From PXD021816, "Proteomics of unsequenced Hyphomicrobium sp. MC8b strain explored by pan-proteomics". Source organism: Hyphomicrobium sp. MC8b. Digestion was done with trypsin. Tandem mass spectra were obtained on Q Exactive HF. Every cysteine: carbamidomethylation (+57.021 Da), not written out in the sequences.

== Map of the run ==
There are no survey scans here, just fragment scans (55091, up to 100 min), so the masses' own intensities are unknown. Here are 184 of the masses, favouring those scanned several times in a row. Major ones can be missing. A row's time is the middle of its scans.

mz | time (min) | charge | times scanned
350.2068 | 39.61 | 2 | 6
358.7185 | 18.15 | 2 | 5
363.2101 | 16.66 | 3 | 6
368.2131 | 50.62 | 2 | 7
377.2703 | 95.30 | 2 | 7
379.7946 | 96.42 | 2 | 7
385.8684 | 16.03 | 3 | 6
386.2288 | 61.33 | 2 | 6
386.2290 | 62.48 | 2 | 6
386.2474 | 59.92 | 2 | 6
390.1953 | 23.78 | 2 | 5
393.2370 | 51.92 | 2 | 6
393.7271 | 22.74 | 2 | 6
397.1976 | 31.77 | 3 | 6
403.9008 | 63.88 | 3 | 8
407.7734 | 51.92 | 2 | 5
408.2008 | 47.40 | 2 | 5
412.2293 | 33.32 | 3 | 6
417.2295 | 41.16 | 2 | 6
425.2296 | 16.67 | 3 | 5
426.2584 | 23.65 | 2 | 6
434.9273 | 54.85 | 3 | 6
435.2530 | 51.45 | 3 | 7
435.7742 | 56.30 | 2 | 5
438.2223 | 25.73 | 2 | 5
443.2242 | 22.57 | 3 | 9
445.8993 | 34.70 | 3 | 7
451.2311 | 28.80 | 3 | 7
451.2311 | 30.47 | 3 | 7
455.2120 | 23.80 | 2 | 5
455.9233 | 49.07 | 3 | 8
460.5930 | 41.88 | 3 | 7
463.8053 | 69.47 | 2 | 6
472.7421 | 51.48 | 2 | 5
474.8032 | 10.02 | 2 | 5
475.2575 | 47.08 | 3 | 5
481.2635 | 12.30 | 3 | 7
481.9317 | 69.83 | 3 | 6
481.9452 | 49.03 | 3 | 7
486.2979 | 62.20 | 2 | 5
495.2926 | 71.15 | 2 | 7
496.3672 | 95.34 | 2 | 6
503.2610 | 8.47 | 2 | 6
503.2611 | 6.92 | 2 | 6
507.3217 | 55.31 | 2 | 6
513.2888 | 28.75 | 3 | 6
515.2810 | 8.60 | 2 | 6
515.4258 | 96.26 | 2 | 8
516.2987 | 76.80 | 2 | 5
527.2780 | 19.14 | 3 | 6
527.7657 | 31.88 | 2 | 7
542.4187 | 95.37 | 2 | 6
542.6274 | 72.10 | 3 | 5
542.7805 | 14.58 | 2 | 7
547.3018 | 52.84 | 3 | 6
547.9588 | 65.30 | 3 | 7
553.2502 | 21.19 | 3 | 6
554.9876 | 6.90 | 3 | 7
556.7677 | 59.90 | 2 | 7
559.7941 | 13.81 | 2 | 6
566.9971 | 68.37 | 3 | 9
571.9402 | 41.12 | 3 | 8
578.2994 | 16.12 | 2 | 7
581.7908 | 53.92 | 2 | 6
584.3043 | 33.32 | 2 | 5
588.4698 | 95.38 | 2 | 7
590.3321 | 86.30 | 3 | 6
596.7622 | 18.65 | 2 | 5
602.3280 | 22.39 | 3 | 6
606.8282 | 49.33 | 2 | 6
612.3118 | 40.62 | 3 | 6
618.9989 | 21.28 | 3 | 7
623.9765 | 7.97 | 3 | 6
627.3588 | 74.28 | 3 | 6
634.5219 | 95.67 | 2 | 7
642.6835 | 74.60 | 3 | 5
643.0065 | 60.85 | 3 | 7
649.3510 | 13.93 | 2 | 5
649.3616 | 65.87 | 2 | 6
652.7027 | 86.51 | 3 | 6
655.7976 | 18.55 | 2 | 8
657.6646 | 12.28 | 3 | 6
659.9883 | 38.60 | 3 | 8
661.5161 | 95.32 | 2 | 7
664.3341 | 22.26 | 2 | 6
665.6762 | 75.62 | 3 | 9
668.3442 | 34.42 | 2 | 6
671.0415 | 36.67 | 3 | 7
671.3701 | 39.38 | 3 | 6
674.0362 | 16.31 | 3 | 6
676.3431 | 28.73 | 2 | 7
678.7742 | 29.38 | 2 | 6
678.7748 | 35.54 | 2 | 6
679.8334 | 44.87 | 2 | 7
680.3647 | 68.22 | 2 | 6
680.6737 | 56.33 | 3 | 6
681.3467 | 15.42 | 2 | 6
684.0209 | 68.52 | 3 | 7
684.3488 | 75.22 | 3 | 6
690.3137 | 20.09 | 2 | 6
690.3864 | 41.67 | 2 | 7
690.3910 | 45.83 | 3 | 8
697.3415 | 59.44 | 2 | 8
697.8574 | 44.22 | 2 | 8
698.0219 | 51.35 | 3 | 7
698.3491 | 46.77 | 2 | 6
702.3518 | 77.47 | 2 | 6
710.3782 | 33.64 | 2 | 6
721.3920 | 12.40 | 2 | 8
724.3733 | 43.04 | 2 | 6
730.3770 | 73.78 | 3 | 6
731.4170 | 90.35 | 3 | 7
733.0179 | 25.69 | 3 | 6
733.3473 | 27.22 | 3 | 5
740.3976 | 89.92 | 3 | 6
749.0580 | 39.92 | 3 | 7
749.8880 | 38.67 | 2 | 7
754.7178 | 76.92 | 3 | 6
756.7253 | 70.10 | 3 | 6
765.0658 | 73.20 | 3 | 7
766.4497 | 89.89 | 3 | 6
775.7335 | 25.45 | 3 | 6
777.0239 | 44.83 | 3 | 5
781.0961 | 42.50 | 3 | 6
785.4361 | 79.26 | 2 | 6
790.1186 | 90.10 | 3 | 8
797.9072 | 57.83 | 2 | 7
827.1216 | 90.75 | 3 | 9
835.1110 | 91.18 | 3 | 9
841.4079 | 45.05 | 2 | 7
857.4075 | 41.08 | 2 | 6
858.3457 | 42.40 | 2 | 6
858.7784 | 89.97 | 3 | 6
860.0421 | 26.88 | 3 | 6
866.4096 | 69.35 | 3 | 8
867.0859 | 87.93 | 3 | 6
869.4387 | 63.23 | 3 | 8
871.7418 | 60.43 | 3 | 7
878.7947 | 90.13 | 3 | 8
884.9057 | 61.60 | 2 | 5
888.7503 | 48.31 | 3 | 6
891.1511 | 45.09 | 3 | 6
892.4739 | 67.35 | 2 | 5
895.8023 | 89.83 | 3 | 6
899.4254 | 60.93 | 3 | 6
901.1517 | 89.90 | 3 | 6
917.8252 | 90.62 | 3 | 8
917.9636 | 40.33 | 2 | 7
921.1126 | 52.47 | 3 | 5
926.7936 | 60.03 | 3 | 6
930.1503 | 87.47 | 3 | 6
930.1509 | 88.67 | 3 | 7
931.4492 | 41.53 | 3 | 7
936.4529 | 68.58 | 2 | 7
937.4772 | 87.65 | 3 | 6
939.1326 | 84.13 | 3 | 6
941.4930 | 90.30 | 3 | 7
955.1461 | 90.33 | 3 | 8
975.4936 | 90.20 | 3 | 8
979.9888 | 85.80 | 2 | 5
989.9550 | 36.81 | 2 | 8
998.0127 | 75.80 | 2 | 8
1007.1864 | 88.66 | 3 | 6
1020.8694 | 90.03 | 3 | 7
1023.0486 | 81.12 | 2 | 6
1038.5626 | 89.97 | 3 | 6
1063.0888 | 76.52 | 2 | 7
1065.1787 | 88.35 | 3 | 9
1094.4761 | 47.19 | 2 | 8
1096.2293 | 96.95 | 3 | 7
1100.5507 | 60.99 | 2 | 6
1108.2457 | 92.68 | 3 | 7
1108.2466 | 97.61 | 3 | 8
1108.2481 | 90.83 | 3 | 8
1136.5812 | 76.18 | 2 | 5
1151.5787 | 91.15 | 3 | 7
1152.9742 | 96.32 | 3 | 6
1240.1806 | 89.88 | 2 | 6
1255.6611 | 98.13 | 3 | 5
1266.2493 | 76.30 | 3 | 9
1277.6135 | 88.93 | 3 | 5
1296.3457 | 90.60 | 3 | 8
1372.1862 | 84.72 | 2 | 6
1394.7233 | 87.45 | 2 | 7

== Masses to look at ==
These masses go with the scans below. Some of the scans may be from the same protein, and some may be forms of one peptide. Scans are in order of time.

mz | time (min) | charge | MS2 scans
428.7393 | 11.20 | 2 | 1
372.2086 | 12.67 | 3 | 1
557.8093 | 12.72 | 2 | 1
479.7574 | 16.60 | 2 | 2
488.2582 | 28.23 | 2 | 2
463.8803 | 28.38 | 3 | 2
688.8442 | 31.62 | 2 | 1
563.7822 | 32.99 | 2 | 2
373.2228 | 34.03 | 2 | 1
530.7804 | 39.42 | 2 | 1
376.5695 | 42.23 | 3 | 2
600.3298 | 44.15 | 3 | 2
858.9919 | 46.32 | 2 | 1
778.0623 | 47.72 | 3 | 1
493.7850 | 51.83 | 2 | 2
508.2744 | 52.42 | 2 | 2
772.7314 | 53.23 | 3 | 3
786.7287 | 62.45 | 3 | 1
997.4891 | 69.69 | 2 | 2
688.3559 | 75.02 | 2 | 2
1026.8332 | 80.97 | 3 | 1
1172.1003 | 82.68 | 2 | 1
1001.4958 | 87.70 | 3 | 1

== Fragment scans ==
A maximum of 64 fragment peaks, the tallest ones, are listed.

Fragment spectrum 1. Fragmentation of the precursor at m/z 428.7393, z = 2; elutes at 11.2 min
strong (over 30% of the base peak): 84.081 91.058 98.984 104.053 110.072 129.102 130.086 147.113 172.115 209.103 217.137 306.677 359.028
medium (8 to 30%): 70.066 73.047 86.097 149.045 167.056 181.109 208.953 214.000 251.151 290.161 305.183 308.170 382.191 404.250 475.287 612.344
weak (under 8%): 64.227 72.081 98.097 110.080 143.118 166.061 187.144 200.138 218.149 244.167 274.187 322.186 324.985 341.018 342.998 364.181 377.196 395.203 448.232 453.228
Assignments: imm V 72.08; imm K-17 84.08; imm L/I 86.10; imm M 104.05; imm H 110.07; y1-18 129.10; y1-17 130.09; y1 147.11; int HA-28 181.11; y2-18 200.14; int HA 209.10; a2 217.14; y2 218.15; int LH 251.15; y3 305.18; y6(2+) 306.68; int HAV 308.17; int LHA 322.19; b3-18 364.18; b3 382.19; int HAVS 395.20; y4 404.25; b4 453.23; y5 475.29; y6 612.34
Proposed peptides:
* MLHAVSAK - confident, 99%

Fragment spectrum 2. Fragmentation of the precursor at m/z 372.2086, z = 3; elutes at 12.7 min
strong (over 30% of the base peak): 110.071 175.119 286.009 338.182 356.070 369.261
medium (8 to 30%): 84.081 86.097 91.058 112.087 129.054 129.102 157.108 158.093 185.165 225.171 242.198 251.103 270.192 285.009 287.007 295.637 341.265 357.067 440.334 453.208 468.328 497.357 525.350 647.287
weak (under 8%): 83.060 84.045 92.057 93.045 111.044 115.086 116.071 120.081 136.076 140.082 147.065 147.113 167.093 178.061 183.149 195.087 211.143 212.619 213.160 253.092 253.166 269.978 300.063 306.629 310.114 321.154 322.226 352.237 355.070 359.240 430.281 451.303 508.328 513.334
Assignments: imm L/I 86.10; imm H 110.07; imm R-17 112.09; imm Y 136.08; y1-18 157.11; y1-17 158.09; int GH-28 167.09; y1 175.12; int LV-28 185.17; int GH 195.09; int LV 213.16; a2 242.20; int HD 253.09; b2-17 253.17; b2 270.19; y4(2+) 295.64; int GHD 310.11; y2-17 321.15; y2 338.18; a3 341.27; b3-17 352.24; b3 369.26; a4 440.33; b4-17 451.30; y3 453.21; b4 468.33; a5 497.36; b5-17 508.33; b5 525.35; y5 647.29
Proposed peptides:
* RLVVGHDYR - tentative, 50%
* RIVVGHDYR - tentative, 50%

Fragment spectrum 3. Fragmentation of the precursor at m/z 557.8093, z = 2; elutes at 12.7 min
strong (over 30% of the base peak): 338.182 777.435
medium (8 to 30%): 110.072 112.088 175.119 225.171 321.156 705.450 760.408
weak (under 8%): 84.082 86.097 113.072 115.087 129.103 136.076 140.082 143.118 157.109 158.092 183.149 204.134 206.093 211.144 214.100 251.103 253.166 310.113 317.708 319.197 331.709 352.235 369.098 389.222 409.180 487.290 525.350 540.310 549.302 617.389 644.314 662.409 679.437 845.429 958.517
Assignments: imm L/I 86.10; imm H 110.07; imm R-17 112.09; imm Y 136.08; y1-18 157.11; y1-17 158.09; y1 175.12; b2-17 253.17; int GHD 310.11; y2-17 321.16; b6(2+) 331.71; y2 338.18; b3-17 352.24; b7(2+) 389.22; int VGHD 409.18; b5 525.35; b6 662.41; b7-17 760.41; b7 777.44; y7 845.43; y8 958.52
Proposed peptides:
* RLVVGHDYR - tentative, 50%
* RIVVGHDYR - tentative, 50%

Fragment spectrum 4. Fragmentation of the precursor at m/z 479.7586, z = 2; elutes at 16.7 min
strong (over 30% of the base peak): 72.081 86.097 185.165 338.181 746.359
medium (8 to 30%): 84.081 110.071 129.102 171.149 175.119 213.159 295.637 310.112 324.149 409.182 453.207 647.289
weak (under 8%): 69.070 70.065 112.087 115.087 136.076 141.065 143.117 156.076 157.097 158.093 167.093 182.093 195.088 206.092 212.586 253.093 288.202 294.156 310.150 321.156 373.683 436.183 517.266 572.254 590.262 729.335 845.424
Assignments: imm V 72.08; imm L/I 86.10; imm H 110.07; imm R-17 112.09; int VG-28 129.10; imm Y 136.08; int VG 157.10; y1-17 158.09; int GH-28 167.09; y1 175.12; a2 185.17; int GH 195.09; b2 213.16; int HD 253.09; int VGH 294.16; y4(2+) 295.64; int GHD 310.11; y2-17 321.16; y5(2+) 324.15; y2 338.18; y6(2+) 373.68; int VGHD 409.18; y3-17 436.18; y3 453.21; y4-18 572.25; y4 590.26; y5 647.29; y6-17 729.34; y6 746.36; y7 845.42
Proposed peptides:
* LVVGHDYR - tentative, 50%
* IVVGHDYR - tentative, 50%

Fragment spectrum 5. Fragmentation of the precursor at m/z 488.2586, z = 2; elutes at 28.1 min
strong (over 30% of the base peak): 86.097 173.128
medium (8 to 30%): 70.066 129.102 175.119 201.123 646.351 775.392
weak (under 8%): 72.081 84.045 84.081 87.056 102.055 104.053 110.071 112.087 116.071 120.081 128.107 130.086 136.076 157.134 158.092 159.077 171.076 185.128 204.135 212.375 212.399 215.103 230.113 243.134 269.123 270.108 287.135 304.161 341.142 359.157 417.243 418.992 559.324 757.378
Assignments: imm E-18 84.05; imm L/I 86.10; imm E 102.06; imm R-17 112.09; int AI-28 157.13; y1-17 158.09; int SA 159.08; a2 173.13; y1 175.12; int AI 185.13; b2 201.12; int SAA 230.11; int IE 243.13; y2-17 287.14; y2 304.16; int ESAA 359.16; y3 417.24; y5 559.32; y6 646.35; y7-18 757.38; y7 775.39
Proposed peptides:
* SIESAAIER - fairly confident, 90%

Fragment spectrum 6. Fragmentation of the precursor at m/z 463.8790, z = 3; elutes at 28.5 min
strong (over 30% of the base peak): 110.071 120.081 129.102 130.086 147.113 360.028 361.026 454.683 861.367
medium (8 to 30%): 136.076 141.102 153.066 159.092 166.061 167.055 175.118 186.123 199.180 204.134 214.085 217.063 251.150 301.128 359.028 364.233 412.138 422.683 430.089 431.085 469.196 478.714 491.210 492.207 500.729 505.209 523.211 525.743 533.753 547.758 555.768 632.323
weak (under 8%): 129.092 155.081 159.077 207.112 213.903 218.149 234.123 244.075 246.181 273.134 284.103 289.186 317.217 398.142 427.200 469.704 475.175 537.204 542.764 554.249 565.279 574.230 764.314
Assignments: -
Proposed peptides: no reliable match

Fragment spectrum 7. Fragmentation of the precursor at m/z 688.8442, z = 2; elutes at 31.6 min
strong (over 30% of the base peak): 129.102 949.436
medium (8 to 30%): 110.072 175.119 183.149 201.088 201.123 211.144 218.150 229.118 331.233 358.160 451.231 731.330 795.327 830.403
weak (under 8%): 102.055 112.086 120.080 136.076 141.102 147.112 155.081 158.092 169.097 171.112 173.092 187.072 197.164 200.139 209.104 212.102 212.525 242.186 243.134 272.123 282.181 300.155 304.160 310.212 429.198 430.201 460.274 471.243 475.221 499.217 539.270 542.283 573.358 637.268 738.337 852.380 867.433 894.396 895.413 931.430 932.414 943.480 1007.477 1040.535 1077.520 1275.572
Assignments: imm E 102.06; imm R-17 112.09; imm F 120.08; y1-17 158.09; y1 175.12; b2 187.07; b3 300.16; y2 304.16; y3 451.23; y8(2+) 475.22; int PNTAD 499.22; y9(2+) 539.27; y6 738.34; y7 852.38; y8-18 931.43; y8-17 932.41; y8 949.44; y9 1077.52
Proposed peptides:
* ADLKPNTADFER - confident, 99%
Likely co-fragmented peptide: AEAPLVGTGM[+15.9949]EER [z=2] - b2 201.09; b3 272.12; y7 795.33; y8 894.40; y9 1007.48

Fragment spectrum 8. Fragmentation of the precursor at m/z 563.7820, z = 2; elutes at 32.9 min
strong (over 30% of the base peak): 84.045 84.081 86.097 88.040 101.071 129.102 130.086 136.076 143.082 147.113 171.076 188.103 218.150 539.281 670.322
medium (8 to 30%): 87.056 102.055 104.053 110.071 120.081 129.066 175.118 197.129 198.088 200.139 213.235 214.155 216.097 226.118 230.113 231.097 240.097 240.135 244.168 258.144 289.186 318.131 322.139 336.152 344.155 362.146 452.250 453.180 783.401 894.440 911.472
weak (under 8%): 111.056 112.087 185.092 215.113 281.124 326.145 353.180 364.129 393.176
Assignments: imm Q-17 84.05; imm K-17 84.08; imm L/I 86.10; a1 87.06; imm Q 101.07; imm M 104.05; y1-18 129.10; y1-17 130.09; imm Y 136.08; int AA 143.08; y1 147.11; a2 188.10; b2-18 198.09; y2-18 200.14; b2 216.10; y2 218.15; int TQ 230.11; y3 289.19; int SYA 322.14; b3-18 326.15; b3 344.16; int SYAA 393.18; y4 452.25; int MSYA 453.18; y5 539.28; y6 670.32; y7 783.40; y8-17 894.44; y8 911.47
Proposed peptides:
* NTQIMSYAAK - confident, 99%

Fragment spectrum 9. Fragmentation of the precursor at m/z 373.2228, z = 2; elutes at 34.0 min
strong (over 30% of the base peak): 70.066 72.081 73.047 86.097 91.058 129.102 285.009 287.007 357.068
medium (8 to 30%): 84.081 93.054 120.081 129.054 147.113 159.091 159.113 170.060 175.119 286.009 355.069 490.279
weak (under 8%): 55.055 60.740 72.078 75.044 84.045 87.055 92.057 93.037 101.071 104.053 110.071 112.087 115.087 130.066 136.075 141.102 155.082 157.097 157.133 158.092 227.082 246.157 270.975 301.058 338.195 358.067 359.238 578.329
Assignments: imm V 72.08; imm L/I 86.10; imm M 104.05; imm R-17 112.09; a2 129.10; b2 157.10; y1-17 158.09; y1 175.12; y2 246.16; y3 359.24; y4 490.28
Proposed peptides:
* VGVMLAR - confident, 98%

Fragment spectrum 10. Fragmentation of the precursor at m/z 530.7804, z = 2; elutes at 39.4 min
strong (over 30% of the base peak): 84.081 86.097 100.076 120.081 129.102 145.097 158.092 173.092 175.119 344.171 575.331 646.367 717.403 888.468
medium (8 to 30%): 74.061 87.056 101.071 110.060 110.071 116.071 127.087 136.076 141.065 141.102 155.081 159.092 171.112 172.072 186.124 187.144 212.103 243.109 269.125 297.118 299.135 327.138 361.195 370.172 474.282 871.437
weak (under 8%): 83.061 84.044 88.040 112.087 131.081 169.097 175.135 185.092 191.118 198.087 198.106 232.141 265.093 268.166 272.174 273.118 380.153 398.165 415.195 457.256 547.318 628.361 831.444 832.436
Assignments: imm T 74.06; imm L/I 86.10; imm N 87.06; imm R-17 112.09; a2 145.10; b2-18 155.08; y1-17 158.09; imm W 159.09; int GN 172.07; b2 173.09; y1 175.12; b3-18 212.10; int GNA 243.11; int TGN 273.12; y2-17 344.17; y2 361.20; b5-17 398.17; b5 415.20; y3-17 457.26; y3 474.28; y4 575.33; y5-18 628.36; y5 646.37; y6 717.40; y7 831.44; y8-17 871.44; y8 888.47
Proposed peptides:
* ATGNAATLWR - confident, 99%

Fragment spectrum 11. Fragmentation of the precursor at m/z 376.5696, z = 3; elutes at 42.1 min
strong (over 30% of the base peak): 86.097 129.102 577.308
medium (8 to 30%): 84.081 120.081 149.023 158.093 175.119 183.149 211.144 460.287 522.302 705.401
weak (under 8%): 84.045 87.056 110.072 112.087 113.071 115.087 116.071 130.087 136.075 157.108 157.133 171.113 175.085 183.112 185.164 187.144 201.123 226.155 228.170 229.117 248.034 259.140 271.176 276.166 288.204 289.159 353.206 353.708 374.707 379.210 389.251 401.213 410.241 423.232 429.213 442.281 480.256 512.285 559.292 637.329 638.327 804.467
Assignments: imm K-17 84.08; imm L/I 86.10; imm R-17 112.09; imm F 120.08; y1-18 157.11; y1-17 158.09; y1 175.12; a2 183.15; b2 211.14; int KP 226.16; int VK 228.17; y5(2+) 289.16; y6(2+) 353.21; y3 379.21; y4 480.26; y5-18 559.29; y5 577.31; y6 705.40; y7 804.47
Proposed peptides:
* LPLVKPTGFR - confident, 99%

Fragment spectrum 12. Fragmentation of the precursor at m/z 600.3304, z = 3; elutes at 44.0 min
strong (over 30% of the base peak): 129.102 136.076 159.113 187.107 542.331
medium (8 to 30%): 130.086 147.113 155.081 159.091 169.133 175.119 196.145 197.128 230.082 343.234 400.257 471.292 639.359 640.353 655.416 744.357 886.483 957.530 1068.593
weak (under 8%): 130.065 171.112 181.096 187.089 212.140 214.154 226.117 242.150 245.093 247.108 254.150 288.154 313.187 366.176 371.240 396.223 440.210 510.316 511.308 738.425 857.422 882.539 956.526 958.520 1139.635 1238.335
Assignments: -
Proposed peptides: none found

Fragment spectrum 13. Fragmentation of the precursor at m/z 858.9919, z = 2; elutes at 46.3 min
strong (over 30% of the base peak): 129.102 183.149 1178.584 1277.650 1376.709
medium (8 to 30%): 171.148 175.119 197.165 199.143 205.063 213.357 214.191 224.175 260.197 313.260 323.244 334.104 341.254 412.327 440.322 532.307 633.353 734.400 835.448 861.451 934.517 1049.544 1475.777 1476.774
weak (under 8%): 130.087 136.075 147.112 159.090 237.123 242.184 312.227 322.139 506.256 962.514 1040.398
Assignments: y1-18 129.10; y1-17 130.09; y1 147.11; int VV-28 171.15; int VV 199.14; y2-18 242.18; y2 260.20; int VIV 312.23; a3 313.26; b3-18 323.24; b3 341.25; a4 412.33; b4 440.32; y6 532.31; y7 633.35; y8 734.40; y9 835.45; y10 934.52; y11 1049.54; y12 1178.58; y13 1277.65; y14 1376.71
Proposed peptides:
* KVIVVEDVTTTGGSALK - confident, 98%

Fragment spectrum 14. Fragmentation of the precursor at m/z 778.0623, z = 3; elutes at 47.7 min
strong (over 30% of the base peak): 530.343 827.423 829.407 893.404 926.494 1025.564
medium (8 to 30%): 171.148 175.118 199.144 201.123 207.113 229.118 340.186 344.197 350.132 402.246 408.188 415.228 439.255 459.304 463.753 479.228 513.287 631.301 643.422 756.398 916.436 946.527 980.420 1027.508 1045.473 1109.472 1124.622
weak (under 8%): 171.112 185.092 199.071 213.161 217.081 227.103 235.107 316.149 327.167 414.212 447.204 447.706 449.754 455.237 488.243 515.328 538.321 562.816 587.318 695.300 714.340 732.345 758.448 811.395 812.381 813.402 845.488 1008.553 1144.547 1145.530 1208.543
Assignments: int VV-28 171.15; int SP 185.09; int ES-18 199.07; int VV 199.14; int VE-28 201.12; int LV 213.16; int ES 217.08; int PE 227.10; int VE 229.12; int VES 316.15; int PEL 340.19; y3 408.19; b8(2+) 414.21; y4-64 415.23; int PELV 439.26; y8(2+) 447.20; y8(2+) iso1 447.71; b9-17(2+) 455.24; b9(2+) 463.75; y4 479.23; b5 488.24; b10(2+) 513.29; int PELVV 538.32; b11(2+) 562.82; y6-64 631.30; y6 695.30; b7 714.34; y7-64 732.35; b8 827.42; y8-64 829.41; y8 893.40; y9-64 916.44; b9 926.49; y9 980.42; b10 1025.56; y10-64 1045.47; y10 1109.47; b11 1124.62; y11-64 1144.55; y11 1208.54
Proposed peptides:
* ASSNKPELVVVVESPTSEANM[+15.9949]K - confident, 99%

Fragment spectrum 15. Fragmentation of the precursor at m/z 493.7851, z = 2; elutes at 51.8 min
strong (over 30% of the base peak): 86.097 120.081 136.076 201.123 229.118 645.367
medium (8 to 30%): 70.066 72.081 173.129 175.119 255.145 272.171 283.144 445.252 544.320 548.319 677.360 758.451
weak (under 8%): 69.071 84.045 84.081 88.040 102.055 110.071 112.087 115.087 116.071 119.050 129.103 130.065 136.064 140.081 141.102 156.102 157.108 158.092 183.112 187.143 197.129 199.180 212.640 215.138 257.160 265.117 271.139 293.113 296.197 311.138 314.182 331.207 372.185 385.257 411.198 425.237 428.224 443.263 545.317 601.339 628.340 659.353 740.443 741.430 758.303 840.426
Assignments: imm V 72.08; imm L/I 86.10; a1 88.04; imm R-17 112.09; y1-18 157.11; y1-17 158.09; y1 175.12; int IT-28 187.14; int IT-18 197.13; a2 201.12; int IT 215.14; b2 229.12; y2-17 257.16; int VNG 271.14; y3-17 314.18; y3 331.21; int TVNG 372.19; b4-18 425.24; y4-17 428.22; y4 445.25; y5 544.32; y6-17 628.34; y6 645.37; y7-18 740.44; y7-17 741.43; y7 758.45
Proposed peptides:
* DLITVNGVR - confident, 99%
Likely co-fragmented peptide: FYEYLPR [z=2] - y2 272.17; b2 311.14; y3 385.26; y4 548.32; y5 677.36; y6 840.43

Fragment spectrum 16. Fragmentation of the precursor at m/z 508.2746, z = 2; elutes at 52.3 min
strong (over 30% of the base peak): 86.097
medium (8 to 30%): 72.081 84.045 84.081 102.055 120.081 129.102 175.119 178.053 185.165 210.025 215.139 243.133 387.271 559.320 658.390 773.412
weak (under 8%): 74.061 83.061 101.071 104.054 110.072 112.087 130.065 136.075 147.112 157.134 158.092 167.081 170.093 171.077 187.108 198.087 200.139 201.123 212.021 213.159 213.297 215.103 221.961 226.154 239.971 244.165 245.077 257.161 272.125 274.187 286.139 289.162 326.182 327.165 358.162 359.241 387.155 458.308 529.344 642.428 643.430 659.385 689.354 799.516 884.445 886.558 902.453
Assignments: imm V 72.08; imm E-18 84.05; imm L/I 86.10; imm E 102.06; imm R-17 112.09; y1-17 158.09; y1 175.12; int LV-28 185.17; int DV-28 187.11; int LV 213.16; int DV 215.10; a2 215.14; b2 243.13; int ED 245.08; y2-17 257.16; int DVG 272.13; y2 274.19; int GDL 286.14; b3 358.16; y3 387.27; y5 559.32; y6 658.39; y7 773.41; y8-18 884.45; y8 902.45
Proposed peptides:
* LEDVGDLVR - confident, 99%

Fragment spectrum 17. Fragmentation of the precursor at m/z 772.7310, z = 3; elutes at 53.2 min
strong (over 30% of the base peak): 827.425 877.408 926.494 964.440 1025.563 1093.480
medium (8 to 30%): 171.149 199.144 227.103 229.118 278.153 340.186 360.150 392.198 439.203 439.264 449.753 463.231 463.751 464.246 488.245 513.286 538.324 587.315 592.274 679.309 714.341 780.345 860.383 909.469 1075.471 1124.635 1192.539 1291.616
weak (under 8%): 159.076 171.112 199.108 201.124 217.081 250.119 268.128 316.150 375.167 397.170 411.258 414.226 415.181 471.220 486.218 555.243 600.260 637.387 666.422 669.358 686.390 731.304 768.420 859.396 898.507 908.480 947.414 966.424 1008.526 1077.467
Compared with scan 14, the neutral mass is about 15.99 Da lighter. Recurring here: that scan's b5, b7, b8, b9, b9(2+), b10, b10(2+) and b11. Moved by the same mass, divided by the ion's charge: that scan's y3 to 392.20, y4 to 463.23, y6 to 679.31, y8 to 877.41, y8(2+) to 439.20.
Assignments: b2 159.08; int PT-28 171.11; int VV-28 171.15; int PT 199.11; int VV 199.14; int VE-28 201.12; int ES 217.08; int PE 227.10; int VE 229.12; y2 278.15; int VES 316.15; int PEL 340.19; b4 360.15; y3-17 375.17; y3 392.20; int ESPT 415.18; y8(2+) 439.20; y4 463.23; b9(2+) 463.75; b5-17 471.22; int PTSEA 486.22; b5 488.25; b10(2+) 513.29; int PELVV 538.32; y5 592.27; int PTSEAN 600.26; int PELVVV 637.39; y6 679.31; b7 714.34; b8 827.43; y8-18 859.40; y8-17 860.38; y8 877.41; b9-18 908.48; b9-17 909.47; b9 926.49; y9-17 947.41; y9 964.44; b10-17 1008.53; b10 1025.56; y10-18 1075.47; y10 1093.48; b11 1124.64; y11 1192.54; y12 1291.62
Proposed peptides:
* ASSNKPELVVVVESPTSEANMK - confident, 99%

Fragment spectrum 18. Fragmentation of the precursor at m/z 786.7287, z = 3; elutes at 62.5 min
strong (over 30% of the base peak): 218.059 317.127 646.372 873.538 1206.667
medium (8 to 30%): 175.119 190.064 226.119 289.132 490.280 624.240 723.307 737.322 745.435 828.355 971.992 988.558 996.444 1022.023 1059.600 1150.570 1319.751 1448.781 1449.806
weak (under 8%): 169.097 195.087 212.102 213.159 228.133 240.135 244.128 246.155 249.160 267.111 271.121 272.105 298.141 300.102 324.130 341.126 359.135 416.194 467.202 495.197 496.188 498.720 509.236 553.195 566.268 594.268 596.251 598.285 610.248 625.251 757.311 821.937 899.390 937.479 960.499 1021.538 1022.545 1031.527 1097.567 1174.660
Against scan 9, this peptide measures about 1612.73 Da heavier. Shared peaks include that scan's y1, y2 and y4.
Assignments: y1 175.12; a2 190.06; int GH 195.09; b2 218.06; int DK 244.13; y2 246.16; int HE 267.11; a3 289.13; b3 317.13; int GHE 324.13; b4 416.19; y4 490.28; y6 646.37; y7 745.44; y15(2+) 821.94; y8 873.54; y18(2+) 971.99; y9 988.56; y19(2+) 1021.54; y10 1059.60; y11 1206.67; y12 1319.75; y13 1448.78
Proposed peptides:
* CGVVANDGHEIFADKVGVMLAR - confident, 99%

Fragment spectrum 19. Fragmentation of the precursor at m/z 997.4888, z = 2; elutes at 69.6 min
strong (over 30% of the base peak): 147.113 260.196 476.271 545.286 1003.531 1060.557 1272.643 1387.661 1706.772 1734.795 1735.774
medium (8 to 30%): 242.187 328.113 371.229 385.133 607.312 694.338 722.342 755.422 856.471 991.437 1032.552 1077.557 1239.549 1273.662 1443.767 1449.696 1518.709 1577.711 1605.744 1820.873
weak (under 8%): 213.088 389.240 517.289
Assignments: -
Proposed peptides: unassigned

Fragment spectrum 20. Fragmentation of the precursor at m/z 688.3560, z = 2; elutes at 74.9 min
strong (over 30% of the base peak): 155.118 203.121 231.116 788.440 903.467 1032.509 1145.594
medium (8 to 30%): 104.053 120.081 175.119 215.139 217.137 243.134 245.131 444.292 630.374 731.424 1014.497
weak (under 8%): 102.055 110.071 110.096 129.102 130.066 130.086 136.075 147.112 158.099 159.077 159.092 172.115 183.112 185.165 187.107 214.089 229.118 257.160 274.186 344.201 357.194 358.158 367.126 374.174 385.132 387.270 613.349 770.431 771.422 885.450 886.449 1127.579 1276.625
Assignments: imm E 102.06; imm M 104.05; int GT 159.08; imm W 159.09; y1 175.12; a2 203.12; int LE-28 215.14; int ML-28 217.14; b2 231.12; int LE 243.13; int ML 245.13; y2-17 257.16; y2 274.19; b3 344.20; int WGL 357.19; int LED 358.16; int MLE 374.17; y3 387.27; y4 444.29; y5-17 613.35; y5 630.37; y6 731.42; y7-18 770.43; y7 788.44; y8-18 885.45; y8-18 iso1 886.45; y8 903.47; y9-18 1014.50; y9 1032.51; y10-18 1127.58; y10 1145.59; y11 1276.63
Proposed peptides:
* VMLEDGTWGLVR - confident, 99%

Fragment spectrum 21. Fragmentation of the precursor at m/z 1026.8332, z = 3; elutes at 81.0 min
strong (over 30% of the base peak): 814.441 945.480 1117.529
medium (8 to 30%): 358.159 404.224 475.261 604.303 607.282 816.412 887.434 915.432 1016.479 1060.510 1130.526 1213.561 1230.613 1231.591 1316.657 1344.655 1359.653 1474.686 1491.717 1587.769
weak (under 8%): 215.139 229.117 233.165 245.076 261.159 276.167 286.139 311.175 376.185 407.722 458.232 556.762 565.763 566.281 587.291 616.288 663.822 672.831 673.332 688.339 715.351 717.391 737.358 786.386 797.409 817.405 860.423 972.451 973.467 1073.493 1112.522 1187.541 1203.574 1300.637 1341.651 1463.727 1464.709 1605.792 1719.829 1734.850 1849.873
Assignments: int TL 215.14; int LD 229.12; int LF-28 233.17; int DE 245.08; int LF 261.16; y2 276.17; int IGD 286.14; int LDE 358.16; int FLD 376.19; y3 404.22; y7(2+) 407.72; y4-17 458.23; y4 475.26; b11-18(2+) 556.76; b11(2+) 565.76; int PGRFE 587.29; y5 604.30; b12-18(2+) 607.28; b12(2+) 616.29; b13-18(2+) 663.82; b13(2+) 672.83; b13(2+) iso1 673.33; b6 688.34; int PGRFEQ 715.35; y6 717.39; b14-18(2+) 737.36; y7-17 797.41; y7 814.44; b16(2+) 860.42; b8 887.43; y8 945.48; b9 1016.48; y9 1060.51; b10 1073.49; b11-18 1112.52; y10 1117.53; b11 1130.53; b12-18 1213.56; y11 1230.61; a13 1316.66; y12-18 1341.65; b13 1344.66; y12 1359.65; a14 1463.73; y13 1474.69; b14 1491.72; y14 1587.77; b16 1719.83; y15 1734.85
Proposed peptides:
* TPGRFEQAEGGTLFLDEIGDMPLEAQTR - confident, 99%

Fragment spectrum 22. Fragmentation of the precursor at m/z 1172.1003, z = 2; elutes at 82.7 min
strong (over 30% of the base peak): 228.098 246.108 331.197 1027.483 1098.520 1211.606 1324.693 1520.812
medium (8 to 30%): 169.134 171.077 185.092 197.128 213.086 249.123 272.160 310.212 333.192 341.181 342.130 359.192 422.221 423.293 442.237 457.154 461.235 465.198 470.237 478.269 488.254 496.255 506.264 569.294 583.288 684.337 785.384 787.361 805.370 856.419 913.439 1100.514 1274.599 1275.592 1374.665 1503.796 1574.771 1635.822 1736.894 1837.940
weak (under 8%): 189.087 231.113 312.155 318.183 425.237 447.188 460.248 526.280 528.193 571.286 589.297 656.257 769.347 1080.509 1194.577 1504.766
Assignments: int PV-28 169.13; b2-18 171.08; int DP-28 185.09; b2 189.09; int PV 197.13; int DP 213.09; b3-18 228.10; int FT-18 231.11; b3 246.11; int FT 249.12; int TGL 272.16; int PVL 310.21; int DPV 312.16; int GLF 318.18; a4 331.20; y2 333.19; b4-18 341.18; b4 359.19; int DPVL 425.24; int FTTD 465.20; a5 478.27; b5-18 488.25; y3 496.26; b5 506.26; b6-18 589.30; b8-18 805.37; y11-17 1194.58; y11 1211.61; y12 1324.69; y14-17 1503.80; y14 1520.81; y15 1635.82; y16 1736.89; y17 1837.94
Proposed peptides:
* STGLFTTDPVLVANGATTTYWK - confident, 98%

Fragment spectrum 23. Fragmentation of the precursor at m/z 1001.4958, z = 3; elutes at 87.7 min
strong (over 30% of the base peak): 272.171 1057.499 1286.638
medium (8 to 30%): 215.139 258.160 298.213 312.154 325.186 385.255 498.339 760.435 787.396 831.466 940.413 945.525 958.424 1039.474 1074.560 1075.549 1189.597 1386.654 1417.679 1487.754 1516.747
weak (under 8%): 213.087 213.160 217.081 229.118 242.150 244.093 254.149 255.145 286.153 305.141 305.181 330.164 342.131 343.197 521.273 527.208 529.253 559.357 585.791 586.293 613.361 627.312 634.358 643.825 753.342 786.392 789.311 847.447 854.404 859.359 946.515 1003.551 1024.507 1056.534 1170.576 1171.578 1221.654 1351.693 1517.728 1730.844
Assignments: int PD 213.09; int VI 213.16; int IT 215.14; int TD 217.08; int DL 229.12; int EN 244.09; y2-17 255.15; a2 258.16; y2 272.17; b2 286.15; int ITD-18 312.15; int ITD 330.16; int PDE 342.13; y3 385.26; y4 498.34; int PDENA 527.21; y10-18(2+) 586.29; y5 613.36; y11(2+) 643.83; y6 760.44; y7 831.47; b8 859.36; b9-18 940.41; y8 945.53; b9 958.42; b10-18 1039.47; y9-18 1056.53; b10 1057.50; y9 1074.56; b11 1170.58; y10-18 1171.58; y10 1189.60; y11 1286.64; b13 1386.65; y12 1417.68; y13 1516.75; y15 1730.84
Proposed peptides:
* WVSQGEGDVVITDVVMPDENAFDLIPR via the M+1 peak - confident, 99%

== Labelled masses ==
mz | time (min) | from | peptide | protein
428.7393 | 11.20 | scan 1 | MLHAVSAK | Phosphomannomutase / phosphoglucomutase (A0A1I7NWU2)
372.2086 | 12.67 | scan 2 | RLVVGHDYR (I or L uncertain) | Phosphomannomutase / phosphoglucomutase (A0A1I7NWU2)
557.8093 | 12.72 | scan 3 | RLVVGHDYR (I or L uncertain) | Phosphomannomutase / phosphoglucomutase (A0A1I7NWU2)
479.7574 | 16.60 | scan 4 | LVVGHDYR (I or L uncertain) | Phosphomannomutase / phosphoglucomutase (A0A1I7NWU2)
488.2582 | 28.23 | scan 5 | SIESAAIER | ntrC
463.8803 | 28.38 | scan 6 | unlabelled | -
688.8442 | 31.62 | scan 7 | ADLKPNTADFER | Phosphomannomutase / phosphoglucomutase (A0A1I7NWU2)
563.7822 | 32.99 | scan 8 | NTQIMSYAAK | Delta-aminolevulinic acid dehydratase (A0A1I7NFC7)
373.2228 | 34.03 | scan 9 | VGVMLAR | Phosphomannomutase / phosphoglucomutase (A0A1I7NWU2)
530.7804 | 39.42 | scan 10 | ATGNAATLWR | ntrC
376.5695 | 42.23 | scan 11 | LPLVKPTGFR | Phosphomannomutase / phosphoglucomutase (A0A1I7NWU2)
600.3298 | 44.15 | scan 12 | unlabelled | -
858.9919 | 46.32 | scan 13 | KVIVVEDVTTTGGSALK | -
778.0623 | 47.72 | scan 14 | ASSNKPELVVVVESPTSEANM[+15.9949]K | Phosphomannomutase / phosphoglucomutase (A0A1I7NWU2)
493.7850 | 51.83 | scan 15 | DLITVNGVR | a variant or close relative of Phosphomannomutase / phosphoglucomutase (A0A1I7NWU2)
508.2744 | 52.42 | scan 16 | LEDVGDLVR | a variant or close relative of ntrC
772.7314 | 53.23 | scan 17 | ASSNKPELVVVVESPTSEANMK | Phosphomannomutase / phosphoglucomutase (A0A1I7NWU2)
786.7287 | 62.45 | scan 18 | CGVVANDGHEIFADKVGVMLAR | Phosphomannomutase / phosphoglucomutase (A0A1I7NWU2)
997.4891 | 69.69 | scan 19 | unlabelled | -
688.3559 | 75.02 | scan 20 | VMLEDGTWGLVR | Phosphomannomutase / phosphoglucomutase (A0A1I7NWU2)
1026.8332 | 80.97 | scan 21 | TPGRFEQAEGGTLFLDEIGDMPLEAQTR | ntrC
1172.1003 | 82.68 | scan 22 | STGLFTTDPVLVANGATTTYWK | a variant or close relative of Phosphomannomutase / phosphoglucomutase (A0A1I7NWU2)
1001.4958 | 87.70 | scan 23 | WVSQGEGDVVITDVVMPDENAFDLIPR via the M+1 peak | ntrC

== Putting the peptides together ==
- Scans 1, 2, 3, 4, 7, 9, 11, 14, 15, 17, 18, 20 and 22: 11 peptides of Phosphomannomutase / phosphoglucomutase (SAMN04488557_4163, A0A1I7NWU2, Hyphomicrobium facile) or of its close relatives.
- Scans 5, 10, 16, 21 and 23: 5 peptides of DNA-binding transcriptional regulator NtrC (ntrC, A0A1I7NWL1, Hyphomicrobium facile) or of its close relatives.